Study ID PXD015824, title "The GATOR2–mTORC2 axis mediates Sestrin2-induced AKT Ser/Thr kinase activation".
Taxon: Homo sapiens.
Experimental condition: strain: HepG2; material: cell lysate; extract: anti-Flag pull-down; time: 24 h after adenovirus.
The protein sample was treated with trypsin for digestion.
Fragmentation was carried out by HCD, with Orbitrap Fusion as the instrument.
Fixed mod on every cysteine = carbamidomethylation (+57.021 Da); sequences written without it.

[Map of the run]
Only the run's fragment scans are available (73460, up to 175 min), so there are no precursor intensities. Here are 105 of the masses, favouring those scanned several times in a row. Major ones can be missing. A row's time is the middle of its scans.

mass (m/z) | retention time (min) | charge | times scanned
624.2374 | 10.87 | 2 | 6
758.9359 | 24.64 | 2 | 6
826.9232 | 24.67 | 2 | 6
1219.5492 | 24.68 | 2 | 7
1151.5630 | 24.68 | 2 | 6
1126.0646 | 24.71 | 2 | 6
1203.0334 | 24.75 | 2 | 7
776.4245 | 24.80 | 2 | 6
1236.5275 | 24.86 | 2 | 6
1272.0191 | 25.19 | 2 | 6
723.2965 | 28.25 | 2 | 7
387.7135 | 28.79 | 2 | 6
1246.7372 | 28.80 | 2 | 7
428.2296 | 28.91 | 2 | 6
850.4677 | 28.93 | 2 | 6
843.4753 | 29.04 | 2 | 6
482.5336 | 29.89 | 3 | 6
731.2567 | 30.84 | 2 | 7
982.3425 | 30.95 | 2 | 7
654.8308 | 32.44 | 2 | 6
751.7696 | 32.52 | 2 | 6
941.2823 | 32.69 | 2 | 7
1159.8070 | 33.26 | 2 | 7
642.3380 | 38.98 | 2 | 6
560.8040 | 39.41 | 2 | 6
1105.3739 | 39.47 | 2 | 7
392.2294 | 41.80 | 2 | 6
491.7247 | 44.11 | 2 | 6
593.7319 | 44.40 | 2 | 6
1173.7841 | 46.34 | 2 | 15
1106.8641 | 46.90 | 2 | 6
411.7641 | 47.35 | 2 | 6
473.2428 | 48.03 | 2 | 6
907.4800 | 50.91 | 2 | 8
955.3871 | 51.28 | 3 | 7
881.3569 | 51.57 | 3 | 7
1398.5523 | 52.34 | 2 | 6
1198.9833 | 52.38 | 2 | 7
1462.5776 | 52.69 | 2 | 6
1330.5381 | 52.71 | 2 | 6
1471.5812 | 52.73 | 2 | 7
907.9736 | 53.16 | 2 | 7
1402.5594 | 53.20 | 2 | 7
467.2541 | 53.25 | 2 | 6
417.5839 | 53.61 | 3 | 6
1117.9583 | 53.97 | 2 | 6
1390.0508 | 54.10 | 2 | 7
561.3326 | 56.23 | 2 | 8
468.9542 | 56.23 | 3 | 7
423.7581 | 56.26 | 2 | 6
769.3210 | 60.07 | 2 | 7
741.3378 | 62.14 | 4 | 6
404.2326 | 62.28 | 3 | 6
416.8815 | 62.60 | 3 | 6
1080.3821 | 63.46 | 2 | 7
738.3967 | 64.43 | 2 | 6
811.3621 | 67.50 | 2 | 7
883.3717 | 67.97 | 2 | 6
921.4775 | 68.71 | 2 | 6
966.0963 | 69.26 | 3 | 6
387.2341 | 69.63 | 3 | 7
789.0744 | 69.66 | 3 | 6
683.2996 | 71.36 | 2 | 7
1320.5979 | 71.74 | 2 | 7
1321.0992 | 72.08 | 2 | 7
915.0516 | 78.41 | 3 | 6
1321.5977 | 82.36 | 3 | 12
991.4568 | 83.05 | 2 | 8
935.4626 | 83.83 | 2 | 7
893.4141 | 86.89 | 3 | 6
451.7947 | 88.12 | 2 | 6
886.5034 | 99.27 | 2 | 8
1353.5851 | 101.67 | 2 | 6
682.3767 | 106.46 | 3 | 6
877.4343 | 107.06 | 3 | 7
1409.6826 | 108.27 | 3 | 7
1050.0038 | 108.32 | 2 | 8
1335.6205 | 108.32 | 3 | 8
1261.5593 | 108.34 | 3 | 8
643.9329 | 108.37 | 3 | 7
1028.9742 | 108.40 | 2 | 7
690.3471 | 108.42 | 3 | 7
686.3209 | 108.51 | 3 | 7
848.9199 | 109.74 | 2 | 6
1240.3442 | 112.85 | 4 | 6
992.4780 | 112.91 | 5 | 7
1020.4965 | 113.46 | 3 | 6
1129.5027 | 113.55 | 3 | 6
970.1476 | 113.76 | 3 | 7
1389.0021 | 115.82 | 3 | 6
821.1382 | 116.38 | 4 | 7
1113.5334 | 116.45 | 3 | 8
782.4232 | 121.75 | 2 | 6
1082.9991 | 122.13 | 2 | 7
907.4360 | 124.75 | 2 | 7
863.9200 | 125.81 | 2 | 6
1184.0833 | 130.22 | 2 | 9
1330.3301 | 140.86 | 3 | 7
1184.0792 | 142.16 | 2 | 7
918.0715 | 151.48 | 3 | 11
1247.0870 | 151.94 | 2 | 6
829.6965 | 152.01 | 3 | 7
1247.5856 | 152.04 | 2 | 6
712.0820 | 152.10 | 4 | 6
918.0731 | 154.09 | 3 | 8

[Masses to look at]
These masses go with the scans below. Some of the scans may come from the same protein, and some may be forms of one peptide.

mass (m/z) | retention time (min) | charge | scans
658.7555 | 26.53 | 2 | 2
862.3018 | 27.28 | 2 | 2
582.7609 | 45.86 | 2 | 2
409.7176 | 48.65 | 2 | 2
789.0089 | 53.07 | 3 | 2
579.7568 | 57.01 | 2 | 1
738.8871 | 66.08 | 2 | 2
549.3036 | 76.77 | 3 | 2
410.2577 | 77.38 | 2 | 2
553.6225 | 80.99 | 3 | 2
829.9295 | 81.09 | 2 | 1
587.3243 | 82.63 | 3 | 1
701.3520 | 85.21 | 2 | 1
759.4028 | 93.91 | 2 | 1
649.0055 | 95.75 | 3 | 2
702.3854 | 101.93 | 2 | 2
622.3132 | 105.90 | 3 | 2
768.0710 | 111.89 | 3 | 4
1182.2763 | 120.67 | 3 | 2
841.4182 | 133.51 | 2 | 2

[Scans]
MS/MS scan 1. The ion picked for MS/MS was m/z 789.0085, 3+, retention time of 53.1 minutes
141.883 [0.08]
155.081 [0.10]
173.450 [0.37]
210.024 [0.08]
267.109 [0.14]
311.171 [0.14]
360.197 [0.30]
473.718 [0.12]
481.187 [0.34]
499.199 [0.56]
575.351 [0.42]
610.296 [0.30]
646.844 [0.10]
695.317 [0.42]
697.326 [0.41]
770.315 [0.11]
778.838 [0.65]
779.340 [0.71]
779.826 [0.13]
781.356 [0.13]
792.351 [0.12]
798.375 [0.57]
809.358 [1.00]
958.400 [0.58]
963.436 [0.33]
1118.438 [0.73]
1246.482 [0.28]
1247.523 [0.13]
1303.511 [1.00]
Ranked matches:
  HEMTPVNPGVGQCCTSSYANR [secure]
Protein: Alpha-fetoprotein (AFP, P02771)
Peaks accounted for:
141.883 [0.08] "n/a"
155.081 [0.10] "internal-PG"
173.450 [0.37] "n/a"
210.024 [0.08] "n/a"
267.109 [0.14] "b(2)"
311.171 [0.14] "internal-PVN"
360.197 [0.30] "y(3)"
473.718 [0.12] "n/a"
481.187 [0.34] "b(4)-18"
499.199 [0.56] "b(4)"
575.351 [0.42] "n/a"
610.296 [0.30] "y(5)"
646.844 [0.10] "n/a"
695.317 [0.42] "b(6)"
697.326 [0.41] "y(6)"
770.315 [0.11] "y(14)-17^2"
778.838 [0.65] "y(14)^2"
779.340 [0.71] "y(14)^2 iso1"
779.826 [0.13] "n/a"
781.356 [0.13] "y(7)-17"
792.351 [0.12] "n/a"
798.375 [0.57] "y(7)"
809.358 [1.00] "b(7)"
958.400 [0.58] "y(8)"
963.436 [0.33] "b(9)"
1118.438 [0.73] "y(9)"
1246.482 [0.28] "y(10)"
1247.523 [0.13] "n/a"
1303.511 [1.00] "y(11)"

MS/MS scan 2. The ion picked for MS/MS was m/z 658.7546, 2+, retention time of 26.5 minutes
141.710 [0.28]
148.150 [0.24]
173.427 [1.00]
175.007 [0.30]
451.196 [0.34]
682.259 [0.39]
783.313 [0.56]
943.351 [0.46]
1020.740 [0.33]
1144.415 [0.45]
Ranked matches:
  ATGGSCTCAGSCK [probable]
Protein: Metallothionein-1E (MT1E, P04732)
Peaks accounted for:
141.710 [0.28] "n/a"
148.150 [0.24] "n/a"
173.427 [1.00] "n/a"
175.007 [0.30] "n/a"
451.196 [0.34] "y(4)"
682.259 [0.39] "y(6)"
783.313 [0.56] "y(7)"
943.351 [0.46] "y(8)"
1020.740 [0.33] "n/a"
1144.415 [0.45] "y(11)"

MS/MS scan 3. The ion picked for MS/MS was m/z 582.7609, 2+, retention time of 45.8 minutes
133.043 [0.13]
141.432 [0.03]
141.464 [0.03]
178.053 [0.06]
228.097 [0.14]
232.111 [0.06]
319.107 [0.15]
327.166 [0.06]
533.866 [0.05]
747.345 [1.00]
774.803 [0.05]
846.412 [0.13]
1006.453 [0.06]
Ranked matches:
  SACVPNMTER [probable]
Protein: Isoform 4 of Retrotransposon-derived protein PEG10 (PEG10, Q86TG7-4) (or a close relative)
Peaks accounted for:
133.043 [0.13] "immonium C(cam)"
141.432 [0.03] "n/a"
141.464 [0.03] "n/a"
178.053 [0.06] "n/a"
228.097 [0.14] "n/a"
232.111 [0.06] "n/a"
319.107 [0.15] "b(3)"
327.166 [0.06] "n/a"
533.866 [0.05] "n/a"
747.345 [1.00] "y(6)"
774.803 [0.05] "n/a"
846.412 [0.13] "y(7)"
1006.453 [0.06] "y(8)"

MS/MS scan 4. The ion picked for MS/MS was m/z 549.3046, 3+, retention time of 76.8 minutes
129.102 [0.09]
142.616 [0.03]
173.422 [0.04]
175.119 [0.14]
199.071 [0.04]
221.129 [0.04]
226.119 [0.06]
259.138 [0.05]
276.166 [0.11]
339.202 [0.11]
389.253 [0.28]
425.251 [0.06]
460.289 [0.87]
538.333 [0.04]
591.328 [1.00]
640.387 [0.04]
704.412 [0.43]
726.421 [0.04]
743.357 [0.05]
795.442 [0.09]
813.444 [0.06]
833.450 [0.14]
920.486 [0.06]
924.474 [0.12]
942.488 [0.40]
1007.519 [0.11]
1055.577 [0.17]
Ranked matches:
  KAPQLTSSELMAITR [secure]
Protein: Alpha-fetoprotein (AFP, P02771)
Peaks accounted for:
129.102 [0.09] "n/a"
142.616 [0.03] "n/a"
173.422 [0.04] "n/a"
175.119 [0.14] "y(1)"
199.071 [0.04] "n/a"
221.129 [0.04] "n/a"
226.119 [0.06] "internal-PQ"
259.138 [0.05] "y(2)-17"
276.166 [0.11] "y(2)"
339.202 [0.11] "internal-PQL"
389.253 [0.28] "y(3)"
425.251 [0.06] "b(4)"
460.289 [0.87] "y(4)"
538.333 [0.04] "b(5)"
591.328 [1.00] "y(5)"
640.387 [0.04] "n/a"
704.412 [0.43] "y(6)"
726.421 [0.04] "b(7)"
743.357 [0.05] "n/a"
795.442 [0.09] "b(8)-18"
813.444 [0.06] "b(8)"
833.450 [0.14] "y(7)"
920.486 [0.06] "y(8)"
924.474 [0.12] "b(9)-18"
942.488 [0.40] "b(9)"
1007.519 [0.11] "y(9)"
1055.577 [0.17] "b(10)"

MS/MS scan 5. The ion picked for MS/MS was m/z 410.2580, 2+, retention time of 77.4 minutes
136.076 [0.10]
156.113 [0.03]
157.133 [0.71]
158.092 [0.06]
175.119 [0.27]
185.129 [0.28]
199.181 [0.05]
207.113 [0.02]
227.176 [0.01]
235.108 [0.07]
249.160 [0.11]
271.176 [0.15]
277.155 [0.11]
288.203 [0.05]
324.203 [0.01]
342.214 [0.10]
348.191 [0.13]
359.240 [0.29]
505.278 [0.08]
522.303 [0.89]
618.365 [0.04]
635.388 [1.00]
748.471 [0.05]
Ranked matches:
  AIYLAIR [secure]
Protein: Maestro heat-like repeat-containing protein family member 2A (MROH2A, A6NES4)
Peaks accounted for:
136.076 [0.10] "immonium Y"
156.113 [0.03] "n/a"
157.133 [0.71] "a(2)"
158.092 [0.06] "y(1)-17"
175.119 [0.27] "y(1)"
185.129 [0.28] "b(2)"
199.181 [0.05] "n/a"
207.113 [0.02] "n/a"
227.176 [0.01] "n/a"
235.108 [0.07] "n/a"
249.160 [0.11] "internal-IY-28"
271.176 [0.15] "y(2)-17"
277.155 [0.11] "internal-IY"
288.203 [0.05] "y(2)"
324.203 [0.01] "n/a"
342.214 [0.10] "y(3)-17"
348.191 [0.13] "b(3)"
359.240 [0.29] "y(3)"
505.278 [0.08] "n/a"
522.303 [0.89] "n/a"
618.365 [0.04] "y(5)-17"
635.388 [1.00] "y(5)"
748.471 [0.05] "y(6)"

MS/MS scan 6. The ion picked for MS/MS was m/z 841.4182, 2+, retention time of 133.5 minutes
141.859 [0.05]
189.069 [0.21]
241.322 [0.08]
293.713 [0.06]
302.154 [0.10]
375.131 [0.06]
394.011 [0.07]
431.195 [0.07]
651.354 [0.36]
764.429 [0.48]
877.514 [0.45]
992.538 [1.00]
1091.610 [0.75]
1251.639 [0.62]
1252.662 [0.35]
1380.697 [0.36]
Ranked matches:
  MGLECVDILSELFR [secure]
Protein: F-box only protein 5 (FBXO5, Q9UKT4)
Peaks accounted for:
141.859 [0.05] "n/a"
189.069 [0.21] "b(2)"
241.322 [0.08] "n/a"
293.713 [0.06] "n/a"
302.154 [0.10] "b(3)"
375.131 [0.06] "internal-CVD"
394.011 [0.07] "n/a"
431.195 [0.07] "b(4)"
651.354 [0.36] "n/a"
764.429 [0.48] "y(6)"
877.514 [0.45] "y(7)"
992.538 [1.00] "y(8)"
1091.610 [0.75] "y(9)"
1251.639 [0.62] "y(10)"
1252.662 [0.35] "n/a"
1380.697 [0.36] "n/a"

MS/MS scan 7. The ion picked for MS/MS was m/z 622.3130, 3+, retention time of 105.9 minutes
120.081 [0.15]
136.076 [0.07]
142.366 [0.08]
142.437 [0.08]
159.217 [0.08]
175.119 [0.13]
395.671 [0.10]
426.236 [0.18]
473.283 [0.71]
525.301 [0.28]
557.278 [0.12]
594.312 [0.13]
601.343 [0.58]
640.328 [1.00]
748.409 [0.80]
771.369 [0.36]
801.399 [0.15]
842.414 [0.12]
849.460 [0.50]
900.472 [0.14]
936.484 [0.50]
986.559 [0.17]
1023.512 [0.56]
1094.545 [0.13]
Ranked matches:
  PTGGIVDMASSTFQGIQR [secure]
Protein: Intermembrane lipid transfer protein VPS13C (VPS13C, Q709C8)
Peaks accounted for:
120.081 [0.15] "immonium F"
136.076 [0.07] "n/a"
142.366 [0.08] "n/a"
142.437 [0.08] "n/a"
159.217 [0.08] "n/a"
175.119 [0.13] "y(1)"
395.671 [0.10] "n/a"
426.236 [0.18] "b(5)"
473.283 [0.71] "y(4)"
525.301 [0.28] "b(6)"
557.278 [0.12] "n/a"
594.312 [0.13] "n/a"
601.343 [0.58] "y(5)"
640.328 [1.00] "b(7)"
748.409 [0.80] "y(6)"
771.369 [0.36] "b(8)"
801.399 [0.15] "n/a"
842.414 [0.12] "b(9)"
849.460 [0.50] "y(7)"
900.472 [0.14] "n/a"
936.484 [0.50] "y(8)"
986.559 [0.17] "n/a"
1023.512 [0.56] "y(9)"
1094.545 [0.13] "y(10)"

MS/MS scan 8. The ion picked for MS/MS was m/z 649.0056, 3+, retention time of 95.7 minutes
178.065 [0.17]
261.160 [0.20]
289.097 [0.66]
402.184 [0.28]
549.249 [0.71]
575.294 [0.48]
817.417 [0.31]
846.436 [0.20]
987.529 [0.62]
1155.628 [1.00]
Ranked matches:
  CQLFIQPAGILEHQYK [probable]
Protein: Intermembrane lipid transfer protein VPS13C (VPS13C, Q709C8)
Peaks accounted for:
178.065 [0.17] "n/a"
261.160 [0.20] "internal-LF"
289.097 [0.66] "b(2)"
402.184 [0.28] "b(3)"
549.249 [0.71] "b(4)"
575.294 [0.48] "y(4)"
817.417 [0.31] "y(6)"
846.436 [0.20] "n/a"
987.529 [0.62] "y(8)"
1155.628 [1.00] "y(10)"

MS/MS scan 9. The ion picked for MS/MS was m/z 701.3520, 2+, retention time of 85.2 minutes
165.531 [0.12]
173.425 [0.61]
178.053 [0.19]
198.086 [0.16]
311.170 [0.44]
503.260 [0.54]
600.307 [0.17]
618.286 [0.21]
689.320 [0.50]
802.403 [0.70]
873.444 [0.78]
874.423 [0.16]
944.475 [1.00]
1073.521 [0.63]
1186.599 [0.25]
Ranked matches:
  ANLETAIADAEQR [probable]
Protein: Keratin, type II cytoskeletal 73 (KRT73, Q86Y46) (or a close relative), a common contaminant
Peaks accounted for:
165.531 [0.12] "n/a"
173.425 [0.61] "n/a"
178.053 [0.19] "n/a"
198.086 [0.16] "n/a"
311.170 [0.44] "n/a"
503.260 [0.54] "y(4)"
600.307 [0.17] "b(6)"
618.286 [0.21] "y(5)"
689.320 [0.50] "y(6)"
802.403 [0.70] "y(7)"
873.444 [0.78] "y(8)"
874.423 [0.16] "n/a"
944.475 [1.00] "n/a"
1073.521 [0.63] "n/a"
1186.599 [0.25] "n/a"

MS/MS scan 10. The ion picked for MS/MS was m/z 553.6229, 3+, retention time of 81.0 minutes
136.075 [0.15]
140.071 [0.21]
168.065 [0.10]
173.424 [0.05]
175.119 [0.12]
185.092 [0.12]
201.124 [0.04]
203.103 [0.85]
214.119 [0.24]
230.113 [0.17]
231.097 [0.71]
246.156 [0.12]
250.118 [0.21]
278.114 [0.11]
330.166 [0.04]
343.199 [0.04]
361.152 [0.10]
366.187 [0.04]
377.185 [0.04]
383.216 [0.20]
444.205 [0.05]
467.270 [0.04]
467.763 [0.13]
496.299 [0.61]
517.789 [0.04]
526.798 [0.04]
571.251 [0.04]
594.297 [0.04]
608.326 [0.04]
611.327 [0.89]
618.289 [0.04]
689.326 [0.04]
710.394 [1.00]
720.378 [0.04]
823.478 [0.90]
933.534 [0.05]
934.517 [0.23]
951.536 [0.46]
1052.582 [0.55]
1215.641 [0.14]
Ranked matches:
  TEVNYTQLVDLHAR [secure]
Protein: Phospholipid hydroperoxide glutathione peroxidase GPX4 (GPX4, P36969)
Peaks accounted for:
136.075 [0.15] "immonium Y"
140.071 [0.21] "n/a"
168.065 [0.10] "n/a"
173.424 [0.05] "n/a"
175.119 [0.12] "y(1)"
185.092 [0.12] "n/a"
201.124 [0.04] "n/a"
203.103 [0.85] "a(2)"
214.119 [0.24] "internal-VN"
230.113 [0.17] "internal-TQ"
231.097 [0.71] "b(2)"
246.156 [0.12] "y(2)"
250.118 [0.21] "internal-NY-28"
278.114 [0.11] "internal-NY"
330.166 [0.04] "b(3)"
343.199 [0.04] "internal-TQL"
361.152 [0.10] "n/a"
366.187 [0.04] "y(3)-17"
377.185 [0.04] "internal-VNY"
383.216 [0.20] "y(3)"
444.205 [0.05] "b(4)"
467.270 [0.04] "y(8)-18^2"
467.763 [0.13] "y(8)-17^2"
496.299 [0.61] "y(4)"
517.789 [0.04] "y(9)-18^2"
526.798 [0.04] "y(9)^2"
571.251 [0.04] "n/a"
594.297 [0.04] "y(5)-17"
608.326 [0.04] "y(10)^2"
611.327 [0.89] "y(5)"
618.289 [0.04] "n/a"
689.326 [0.04] "n/a"
710.394 [1.00] "y(6)"
720.378 [0.04] "n/a"
823.478 [0.90] "y(7)"
933.534 [0.05] "y(8)-18"
934.517 [0.23] "y(8)-17"
951.536 [0.46] "y(8)"
1052.582 [0.55] "y(9)"
1215.641 [0.14] "y(10)"

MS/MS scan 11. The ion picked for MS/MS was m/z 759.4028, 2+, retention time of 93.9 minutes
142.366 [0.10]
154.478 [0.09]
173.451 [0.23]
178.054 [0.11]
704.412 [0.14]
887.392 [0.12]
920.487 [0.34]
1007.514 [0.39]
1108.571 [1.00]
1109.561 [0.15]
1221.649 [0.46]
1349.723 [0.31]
Compared with scan 4, this peptide measures about 128.10 Da lighter. Shared peaks include scan 4's y(6), y(8) and y(9).
Ranked matches:
  APQLTSSELMAITR [probable]
Protein: Alpha-fetoprotein (AFP, P02771)
Peaks accounted for:
142.366 [0.10] "n/a"
154.478 [0.09] "n/a"
173.451 [0.23] "n/a"
178.054 [0.11] "n/a"
704.412 [0.14] "y(6)"
887.392 [0.12] "n/a"
920.487 [0.34] "y(8)"
1007.514 [0.39] "y(9)"
1108.571 [1.00] "y(10)"
1109.561 [0.15] "n/a"
1221.649 [0.46] "y(11)"
1349.723 [0.31] "y(12)"

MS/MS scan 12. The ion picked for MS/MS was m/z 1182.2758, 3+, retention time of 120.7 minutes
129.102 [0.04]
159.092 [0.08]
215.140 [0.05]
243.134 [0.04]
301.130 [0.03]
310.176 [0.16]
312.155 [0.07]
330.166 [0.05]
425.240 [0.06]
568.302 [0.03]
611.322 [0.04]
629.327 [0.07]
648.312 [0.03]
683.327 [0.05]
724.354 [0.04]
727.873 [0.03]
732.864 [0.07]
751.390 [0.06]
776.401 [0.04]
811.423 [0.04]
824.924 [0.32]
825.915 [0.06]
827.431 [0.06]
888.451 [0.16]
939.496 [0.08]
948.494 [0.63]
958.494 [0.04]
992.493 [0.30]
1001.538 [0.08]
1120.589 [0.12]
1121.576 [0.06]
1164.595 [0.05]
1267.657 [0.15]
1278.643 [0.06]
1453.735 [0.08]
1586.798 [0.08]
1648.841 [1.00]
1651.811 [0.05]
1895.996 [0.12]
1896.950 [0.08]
Ranked matches: not identified

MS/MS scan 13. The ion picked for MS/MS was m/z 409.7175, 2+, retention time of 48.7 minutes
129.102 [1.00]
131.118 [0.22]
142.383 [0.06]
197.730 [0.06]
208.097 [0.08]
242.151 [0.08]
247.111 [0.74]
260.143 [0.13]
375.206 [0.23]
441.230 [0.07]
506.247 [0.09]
Ranked matches:
  IQAMKPM [secure]
Protein: ADP-ribosylation factor-like protein 6-interacting protein 4 (ARL6IP4, Q66PJ3)
Peaks accounted for:
129.102 [1.00] "n/a"
131.118 [0.22] "n/a"
142.383 [0.06] "n/a"
197.730 [0.06] "n/a"
208.097 [0.08] "n/a"
242.151 [0.08] "b(2)"
247.111 [0.74] "y(2)"
260.143 [0.13] "internal-MK"
375.206 [0.23] "y(3)"
441.230 [0.07] "n/a"
506.247 [0.09] "y(4)"

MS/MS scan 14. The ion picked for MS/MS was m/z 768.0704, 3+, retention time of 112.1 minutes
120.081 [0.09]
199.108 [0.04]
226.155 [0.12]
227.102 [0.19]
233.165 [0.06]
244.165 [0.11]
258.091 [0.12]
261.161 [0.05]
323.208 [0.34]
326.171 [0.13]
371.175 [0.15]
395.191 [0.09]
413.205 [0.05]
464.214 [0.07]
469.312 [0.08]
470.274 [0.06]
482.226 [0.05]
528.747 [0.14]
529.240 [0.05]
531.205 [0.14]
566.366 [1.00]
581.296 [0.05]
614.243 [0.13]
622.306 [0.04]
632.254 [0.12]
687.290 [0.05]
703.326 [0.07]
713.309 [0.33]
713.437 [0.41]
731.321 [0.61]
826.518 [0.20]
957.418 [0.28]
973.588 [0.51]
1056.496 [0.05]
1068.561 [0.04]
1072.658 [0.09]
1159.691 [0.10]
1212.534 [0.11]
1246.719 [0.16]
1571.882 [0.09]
Ranked matches:
  PCICTVPEVSSVFIFPPKPK [secure]
Peaks accounted for:
120.081 [0.09] "immonium F"
199.108 [0.04] "internal-PE-28"
226.155 [0.12] "y(2)-18"
227.102 [0.19] "internal-PE"
233.165 [0.06] "internal-FI-28"
244.165 [0.11] "y(2)"
258.091 [0.12] "b(2)"
261.161 [0.05] "internal-FI"
323.208 [0.34] "internal-PPK"
326.171 [0.13] "internal-VPE"
371.175 [0.15] "b(3)"
395.191 [0.09] "n/a"
413.205 [0.05] "internal-PEVS"
464.214 [0.07] "n/a"
469.312 [0.08] "y(4)"
470.274 [0.06] "internal-FPPK"
482.226 [0.05] "n/a"
528.747 [0.14] "n/a"
529.240 [0.05] "n/a"
531.205 [0.14] "b(4)"
566.366 [1.00] "y(5)"
581.296 [0.05] "n/a"
614.243 [0.13] "b(5)-18"
622.306 [0.04] "n/a"
632.254 [0.12] "b(5)"
687.290 [0.05] "n/a"
703.326 [0.07] "a(6)"
713.309 [0.33] "b(6)-18"
713.437 [0.41] "y(6)"
731.321 [0.61] "b(6)"
826.518 [0.20] "y(7)"
957.418 [0.28] "b(8)"
973.588 [0.51] "y(8)"
1056.496 [0.05] "b(9)"
1068.561 [0.04] "n/a"
1072.658 [0.09] "y(9)"
1159.691 [0.10] "y(10)"
1212.534 [0.11] "b(11)-18"
1246.719 [0.16] "y(11)"
1571.882 [0.09] "y(14)"

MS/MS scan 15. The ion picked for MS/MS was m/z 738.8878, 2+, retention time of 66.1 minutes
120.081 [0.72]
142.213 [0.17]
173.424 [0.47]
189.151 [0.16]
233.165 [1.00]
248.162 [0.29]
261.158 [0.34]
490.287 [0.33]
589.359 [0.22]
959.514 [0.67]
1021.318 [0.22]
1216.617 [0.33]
Ranked matches:
  FLEQQNQVLETK [probable]
Protein: Keratin, type II cytoskeletal 73 (KRT73, Q86Y46) (or a close relative), a common contaminant
Peaks accounted for:
120.081 [0.72] "immonium F"
142.213 [0.17] "n/a"
173.424 [0.47] "n/a"
189.151 [0.16] "n/a"
233.165 [1.00] "a(2)"
248.162 [0.29] "y(2)"
261.158 [0.34] "b(2)"
490.287 [0.33] "y(4)"
589.359 [0.22] "y(5)"
959.514 [0.67] "y(8)"
1021.318 [0.22] "n/a"
1216.617 [0.33] "y(10)"

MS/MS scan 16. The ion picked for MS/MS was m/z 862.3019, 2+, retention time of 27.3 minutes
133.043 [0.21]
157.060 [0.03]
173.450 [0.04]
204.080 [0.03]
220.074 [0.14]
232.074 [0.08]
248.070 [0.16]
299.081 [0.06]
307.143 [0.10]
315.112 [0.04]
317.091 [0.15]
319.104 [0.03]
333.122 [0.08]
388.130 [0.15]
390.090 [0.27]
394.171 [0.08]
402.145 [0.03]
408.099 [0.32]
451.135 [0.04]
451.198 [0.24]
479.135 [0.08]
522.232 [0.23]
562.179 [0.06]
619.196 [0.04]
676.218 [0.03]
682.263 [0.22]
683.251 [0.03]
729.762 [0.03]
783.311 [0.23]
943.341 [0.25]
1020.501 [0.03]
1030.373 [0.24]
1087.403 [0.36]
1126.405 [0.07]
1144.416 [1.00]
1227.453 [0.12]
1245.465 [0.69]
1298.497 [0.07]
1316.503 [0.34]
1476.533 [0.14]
Relative to scan 2, the neutral mass is about 407.09 Da heavier. The peaks in common include scan 2's y(4), y(6), y(7), y(8) and y(11).
Ranked matches:
  CSCATGGSCTCAGSCK [secure]
Protein: Metallothionein-1E (MT1E, P04732)
Peaks accounted for:
133.043 [0.21] "a(1)"
157.060 [0.03] "n/a"
173.450 [0.04] "n/a"
204.080 [0.03] "internal-CA-28"
220.074 [0.14] "a(2)"
232.074 [0.08] "internal-CA"
248.070 [0.16] "b(2)"
299.081 [0.06] "n/a"
307.143 [0.10] "y(2)"
315.112 [0.04] "internal-CAT-18"
317.091 [0.15] "n/a"
319.104 [0.03] "internal-SCA"
333.122 [0.08] "internal-CAT"
388.130 [0.15] "n/a"
390.090 [0.27] "b(3)-18"
394.171 [0.08] "y(3)"
402.145 [0.03] "n/a"
408.099 [0.32] "b(3)"
451.135 [0.04] "n/a"
451.198 [0.24] "y(4)"
479.135 [0.08] "b(4)"
522.232 [0.23] "y(5)"
562.179 [0.06] "b(5)-18"
619.196 [0.04] "b(6)-18"
676.218 [0.03] "b(7)-18"
682.263 [0.22] "y(6)"
683.251 [0.03] "n/a"
729.762 [0.03] "y(14)-18^2"
783.311 [0.23] "y(7)"
943.341 [0.25] "y(8)"
1020.501 [0.03] "n/a"
1030.373 [0.24] "y(9)"
1087.403 [0.36] "y(10)"
1126.405 [0.07] "y(11)-18"
1144.416 [1.00] "y(11)"
1227.453 [0.12] "y(12)-18"
1245.465 [0.69] "y(12)"
1298.497 [0.07] "y(13)-18"
1316.503 [0.34] "y(13)"
1476.533 [0.14] "y(14)"

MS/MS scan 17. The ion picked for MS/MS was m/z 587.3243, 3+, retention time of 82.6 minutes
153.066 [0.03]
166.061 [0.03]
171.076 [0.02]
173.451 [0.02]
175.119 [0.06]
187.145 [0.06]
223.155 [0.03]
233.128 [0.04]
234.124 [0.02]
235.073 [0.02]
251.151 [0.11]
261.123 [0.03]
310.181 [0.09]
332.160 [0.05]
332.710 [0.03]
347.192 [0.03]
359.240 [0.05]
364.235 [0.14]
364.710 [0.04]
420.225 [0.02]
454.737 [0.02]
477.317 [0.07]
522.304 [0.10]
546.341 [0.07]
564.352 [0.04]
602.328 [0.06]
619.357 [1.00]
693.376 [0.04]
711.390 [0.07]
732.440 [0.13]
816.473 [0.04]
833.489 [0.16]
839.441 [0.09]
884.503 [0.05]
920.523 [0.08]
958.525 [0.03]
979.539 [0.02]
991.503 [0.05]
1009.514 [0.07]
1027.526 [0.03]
Ranked matches: no peptide assigned

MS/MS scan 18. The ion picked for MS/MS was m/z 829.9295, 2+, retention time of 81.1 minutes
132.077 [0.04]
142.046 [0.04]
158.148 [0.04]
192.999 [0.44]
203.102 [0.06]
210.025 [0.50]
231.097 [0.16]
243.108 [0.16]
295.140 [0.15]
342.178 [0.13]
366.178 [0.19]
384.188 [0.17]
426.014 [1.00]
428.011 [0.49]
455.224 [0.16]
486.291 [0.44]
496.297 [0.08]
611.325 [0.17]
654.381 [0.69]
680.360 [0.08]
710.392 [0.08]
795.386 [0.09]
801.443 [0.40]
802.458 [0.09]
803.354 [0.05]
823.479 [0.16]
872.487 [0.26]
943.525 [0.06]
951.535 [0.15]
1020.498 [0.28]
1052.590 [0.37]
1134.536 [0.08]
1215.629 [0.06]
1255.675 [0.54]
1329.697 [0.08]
The same neutral mass as scan 10, in a different charge state and at about the same time. Shared peaks include that scan's b(2), y(4), y(5), y(6), y(7), y(8) and y(9).
Ranked matches:
  TEVNYTQLVDLHAR [secure]
Protein: Phospholipid hydroperoxide glutathione peroxidase GPX4 (GPX4, P36969)
Peaks accounted for:
132.077 [0.04] "n/a"
142.046 [0.04] "n/a"
158.148 [0.04] "n/a"
192.999 [0.44] "n/a"
203.102 [0.06] "a(2)"
210.025 [0.50] "n/a"
231.097 [0.16] "b(2)"
243.108 [0.16] "n/a"
295.140 [0.15] "n/a"
342.178 [0.13] "n/a"
366.178 [0.19] "n/a"
384.188 [0.17] "n/a"
426.014 [1.00] "n/a"
428.011 [0.49] "n/a"
455.224 [0.16] "n/a"
486.291 [0.44] "n/a"
496.297 [0.08] "y(4)"
611.325 [0.17] "y(5)"
654.381 [0.69] "n/a"
680.360 [0.08] "n/a"
710.392 [0.08] "y(6)"
795.386 [0.09] "n/a"
801.443 [0.40] "n/a"
802.458 [0.09] "n/a"
803.354 [0.05] "n/a"
823.479 [0.16] "y(7)"
872.487 [0.26] "n/a"
943.525 [0.06] "n/a"
951.535 [0.15] "y(8)"
1020.498 [0.28] "n/a"
1052.590 [0.37] "y(9)"
1134.536 [0.08] "n/a"
1215.629 [0.06] "n/a"
1255.675 [0.54] "n/a"
1329.697 [0.08] "y(11)"

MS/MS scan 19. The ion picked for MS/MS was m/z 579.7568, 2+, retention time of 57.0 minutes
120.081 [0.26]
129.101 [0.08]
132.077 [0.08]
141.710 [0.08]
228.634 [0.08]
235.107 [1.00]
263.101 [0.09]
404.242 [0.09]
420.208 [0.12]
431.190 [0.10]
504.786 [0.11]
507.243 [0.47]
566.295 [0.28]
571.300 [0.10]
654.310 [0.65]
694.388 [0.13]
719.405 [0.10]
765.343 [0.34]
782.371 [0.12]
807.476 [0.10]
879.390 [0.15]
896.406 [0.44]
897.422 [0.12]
Ranked matches:
  DFNQFSSGEK [secure]
Protein: Alpha-fetoprotein (AFP, P02771)
Peaks accounted for:
120.081 [0.26] "immonium F"
129.101 [0.08] "y(1)-18"
132.077 [0.08] "n/a"
141.710 [0.08] "n/a"
228.634 [0.08] "n/a"
235.107 [1.00] "a(2)"
263.101 [0.09] "b(2)"
404.242 [0.09] "n/a"
420.208 [0.12] "y(4)"
431.190 [0.10] "n/a"
504.786 [0.11] "n/a"
507.243 [0.47] "y(5)"
566.295 [0.28] "n/a"
571.300 [0.10] "n/a"
654.310 [0.65] "y(6)"
694.388 [0.13] "n/a"
719.405 [0.10] "n/a"
765.343 [0.34] "y(7)-17"
782.371 [0.12] "y(7)"
807.476 [0.10] "n/a"
879.390 [0.15] "y(8)-17"
896.406 [0.44] "y(8)"
897.422 [0.12] "n/a"

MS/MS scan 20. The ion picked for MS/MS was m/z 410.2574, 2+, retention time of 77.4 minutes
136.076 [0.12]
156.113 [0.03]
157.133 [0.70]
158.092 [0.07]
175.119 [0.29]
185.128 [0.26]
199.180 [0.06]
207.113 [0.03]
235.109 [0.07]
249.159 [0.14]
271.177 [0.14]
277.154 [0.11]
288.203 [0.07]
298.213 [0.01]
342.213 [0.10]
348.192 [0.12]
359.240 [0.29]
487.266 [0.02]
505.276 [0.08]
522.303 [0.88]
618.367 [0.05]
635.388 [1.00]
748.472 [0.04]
The same precursor as scan 5 and at about the same time. Shared peaks include that scan's b(2), b(3), y(1), y(2), y(3), y(5) and y(6).
Ranked matches:
  AIYLAIR [probable]
Protein: Maestro heat-like repeat-containing protein family member 2A (MROH2A, A6NES4)
Peaks accounted for:
136.076 [0.12] "immonium Y"
156.113 [0.03] "n/a"
157.133 [0.70] "a(2)"
158.092 [0.07] "y(1)-17"
175.119 [0.29] "y(1)"
185.128 [0.26] "b(2)"
199.180 [0.06] "n/a"
207.113 [0.03] "n/a"
235.109 [0.07] "n/a"
249.159 [0.14] "internal-IY-28"
271.177 [0.14] "y(2)-17"
277.154 [0.11] "internal-IY"
288.203 [0.07] "y(2)"
298.213 [0.01] "internal-LAI"
342.213 [0.10] "y(3)-17"
348.192 [0.12] "b(3)"
359.240 [0.29] "y(3)"
487.266 [0.02] "n/a"
505.276 [0.08] "n/a"
522.303 [0.88] "n/a"
618.367 [0.05] "n/a"
635.388 [1.00] "y(5)"
748.472 [0.04] "y(6)"

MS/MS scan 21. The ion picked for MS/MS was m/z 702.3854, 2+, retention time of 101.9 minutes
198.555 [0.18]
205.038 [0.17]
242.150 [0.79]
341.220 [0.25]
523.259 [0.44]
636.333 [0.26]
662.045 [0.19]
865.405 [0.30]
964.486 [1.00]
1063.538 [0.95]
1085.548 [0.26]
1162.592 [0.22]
Ranked matches:
  GALVVVNDLGGDFK [probable]
Protein: Peroxisomal multifunctional enzyme type 2 (HSD17B4, P51659)
Peaks accounted for:
198.555 [0.18] "n/a"
205.038 [0.17] "n/a"
242.150 [0.79] "b(3)"
341.220 [0.25] "b(4)"
523.259 [0.44] "y(5)"
636.333 [0.26] "y(6)"
662.045 [0.19] "n/a"
865.405 [0.30] "y(8)"
964.486 [1.00] "y(9)"
1063.538 [0.95] "y(10)"
1085.548 [0.26] "n/a"
1162.592 [0.22] "y(11)"

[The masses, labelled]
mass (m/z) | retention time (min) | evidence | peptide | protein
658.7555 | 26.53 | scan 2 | ATGGSCTCAGSCK | MT1E
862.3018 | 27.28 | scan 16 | CSCATGGSCTCAGSCK | MT1E
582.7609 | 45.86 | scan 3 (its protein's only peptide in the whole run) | SACVPNMTER | PEG10 (or a close relative) (rests on one peptide)
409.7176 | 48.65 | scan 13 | IQAMKPM | ARL6IP4
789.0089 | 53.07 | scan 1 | HEMTPVNPGVGQCCTSSYANR | AFP
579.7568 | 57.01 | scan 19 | DFNQFSSGEK | AFP
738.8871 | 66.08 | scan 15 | FLEQQNQVLETK | KRT73 (or a close relative), a contaminant
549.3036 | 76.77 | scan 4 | KAPQLTSSELMAITR | AFP
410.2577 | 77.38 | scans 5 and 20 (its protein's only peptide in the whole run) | AIYLAIR | MROH2A (rests on one peptide)
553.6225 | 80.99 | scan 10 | TEVNYTQLVDLHAR | GPX4
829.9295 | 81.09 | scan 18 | TEVNYTQLVDLHAR | GPX4
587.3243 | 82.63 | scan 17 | unlabelled | -
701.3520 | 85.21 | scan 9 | ANLETAIADAEQR | KRT73 (or a close relative), a contaminant
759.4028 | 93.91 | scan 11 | APQLTSSELMAITR | AFP
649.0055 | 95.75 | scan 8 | CQLFIQPAGILEHQYK | VPS13C
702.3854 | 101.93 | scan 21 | GALVVVNDLGGDFK | HSD17B4
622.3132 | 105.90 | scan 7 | PTGGIVDMASSTFQGIQR | VPS13C
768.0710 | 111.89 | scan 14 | PCICTVPEVSSVFIFPPKPK | -
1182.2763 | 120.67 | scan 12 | unlabelled | -
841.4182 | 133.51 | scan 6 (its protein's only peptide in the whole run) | MGLECVDILSELFR | FBXO5 (rests on one peptide)

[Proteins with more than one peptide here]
- Scans 1, 4, 11 and 19: 4 peptides of Alpha-fetoprotein (AFP, P02771). These scans cover residues 338-347, 438-452 and 488-508 of its 609 residues.
- Scans 2 and 16: 2 peptides of Metallothionein-1E (MT1E, P04732). These scans cover residues 5-20 of its 61 residues.
- Scans 7 and 8: 2 peptides of Intermembrane lipid transfer protein VPS13C (VPS13C, Q709C8). These scans cover residues 2588-2603 and 3566-3583 of its 3753 residues.
- Scans 9 and 15: 2 peptides of Keratin, type II cytoskeletal 73 (KRT73, Q86Y46), a common contaminant. These scans cover residues 152-163 and 372-384 of its 540 residues. 1 of the peptides could also come from a close relative.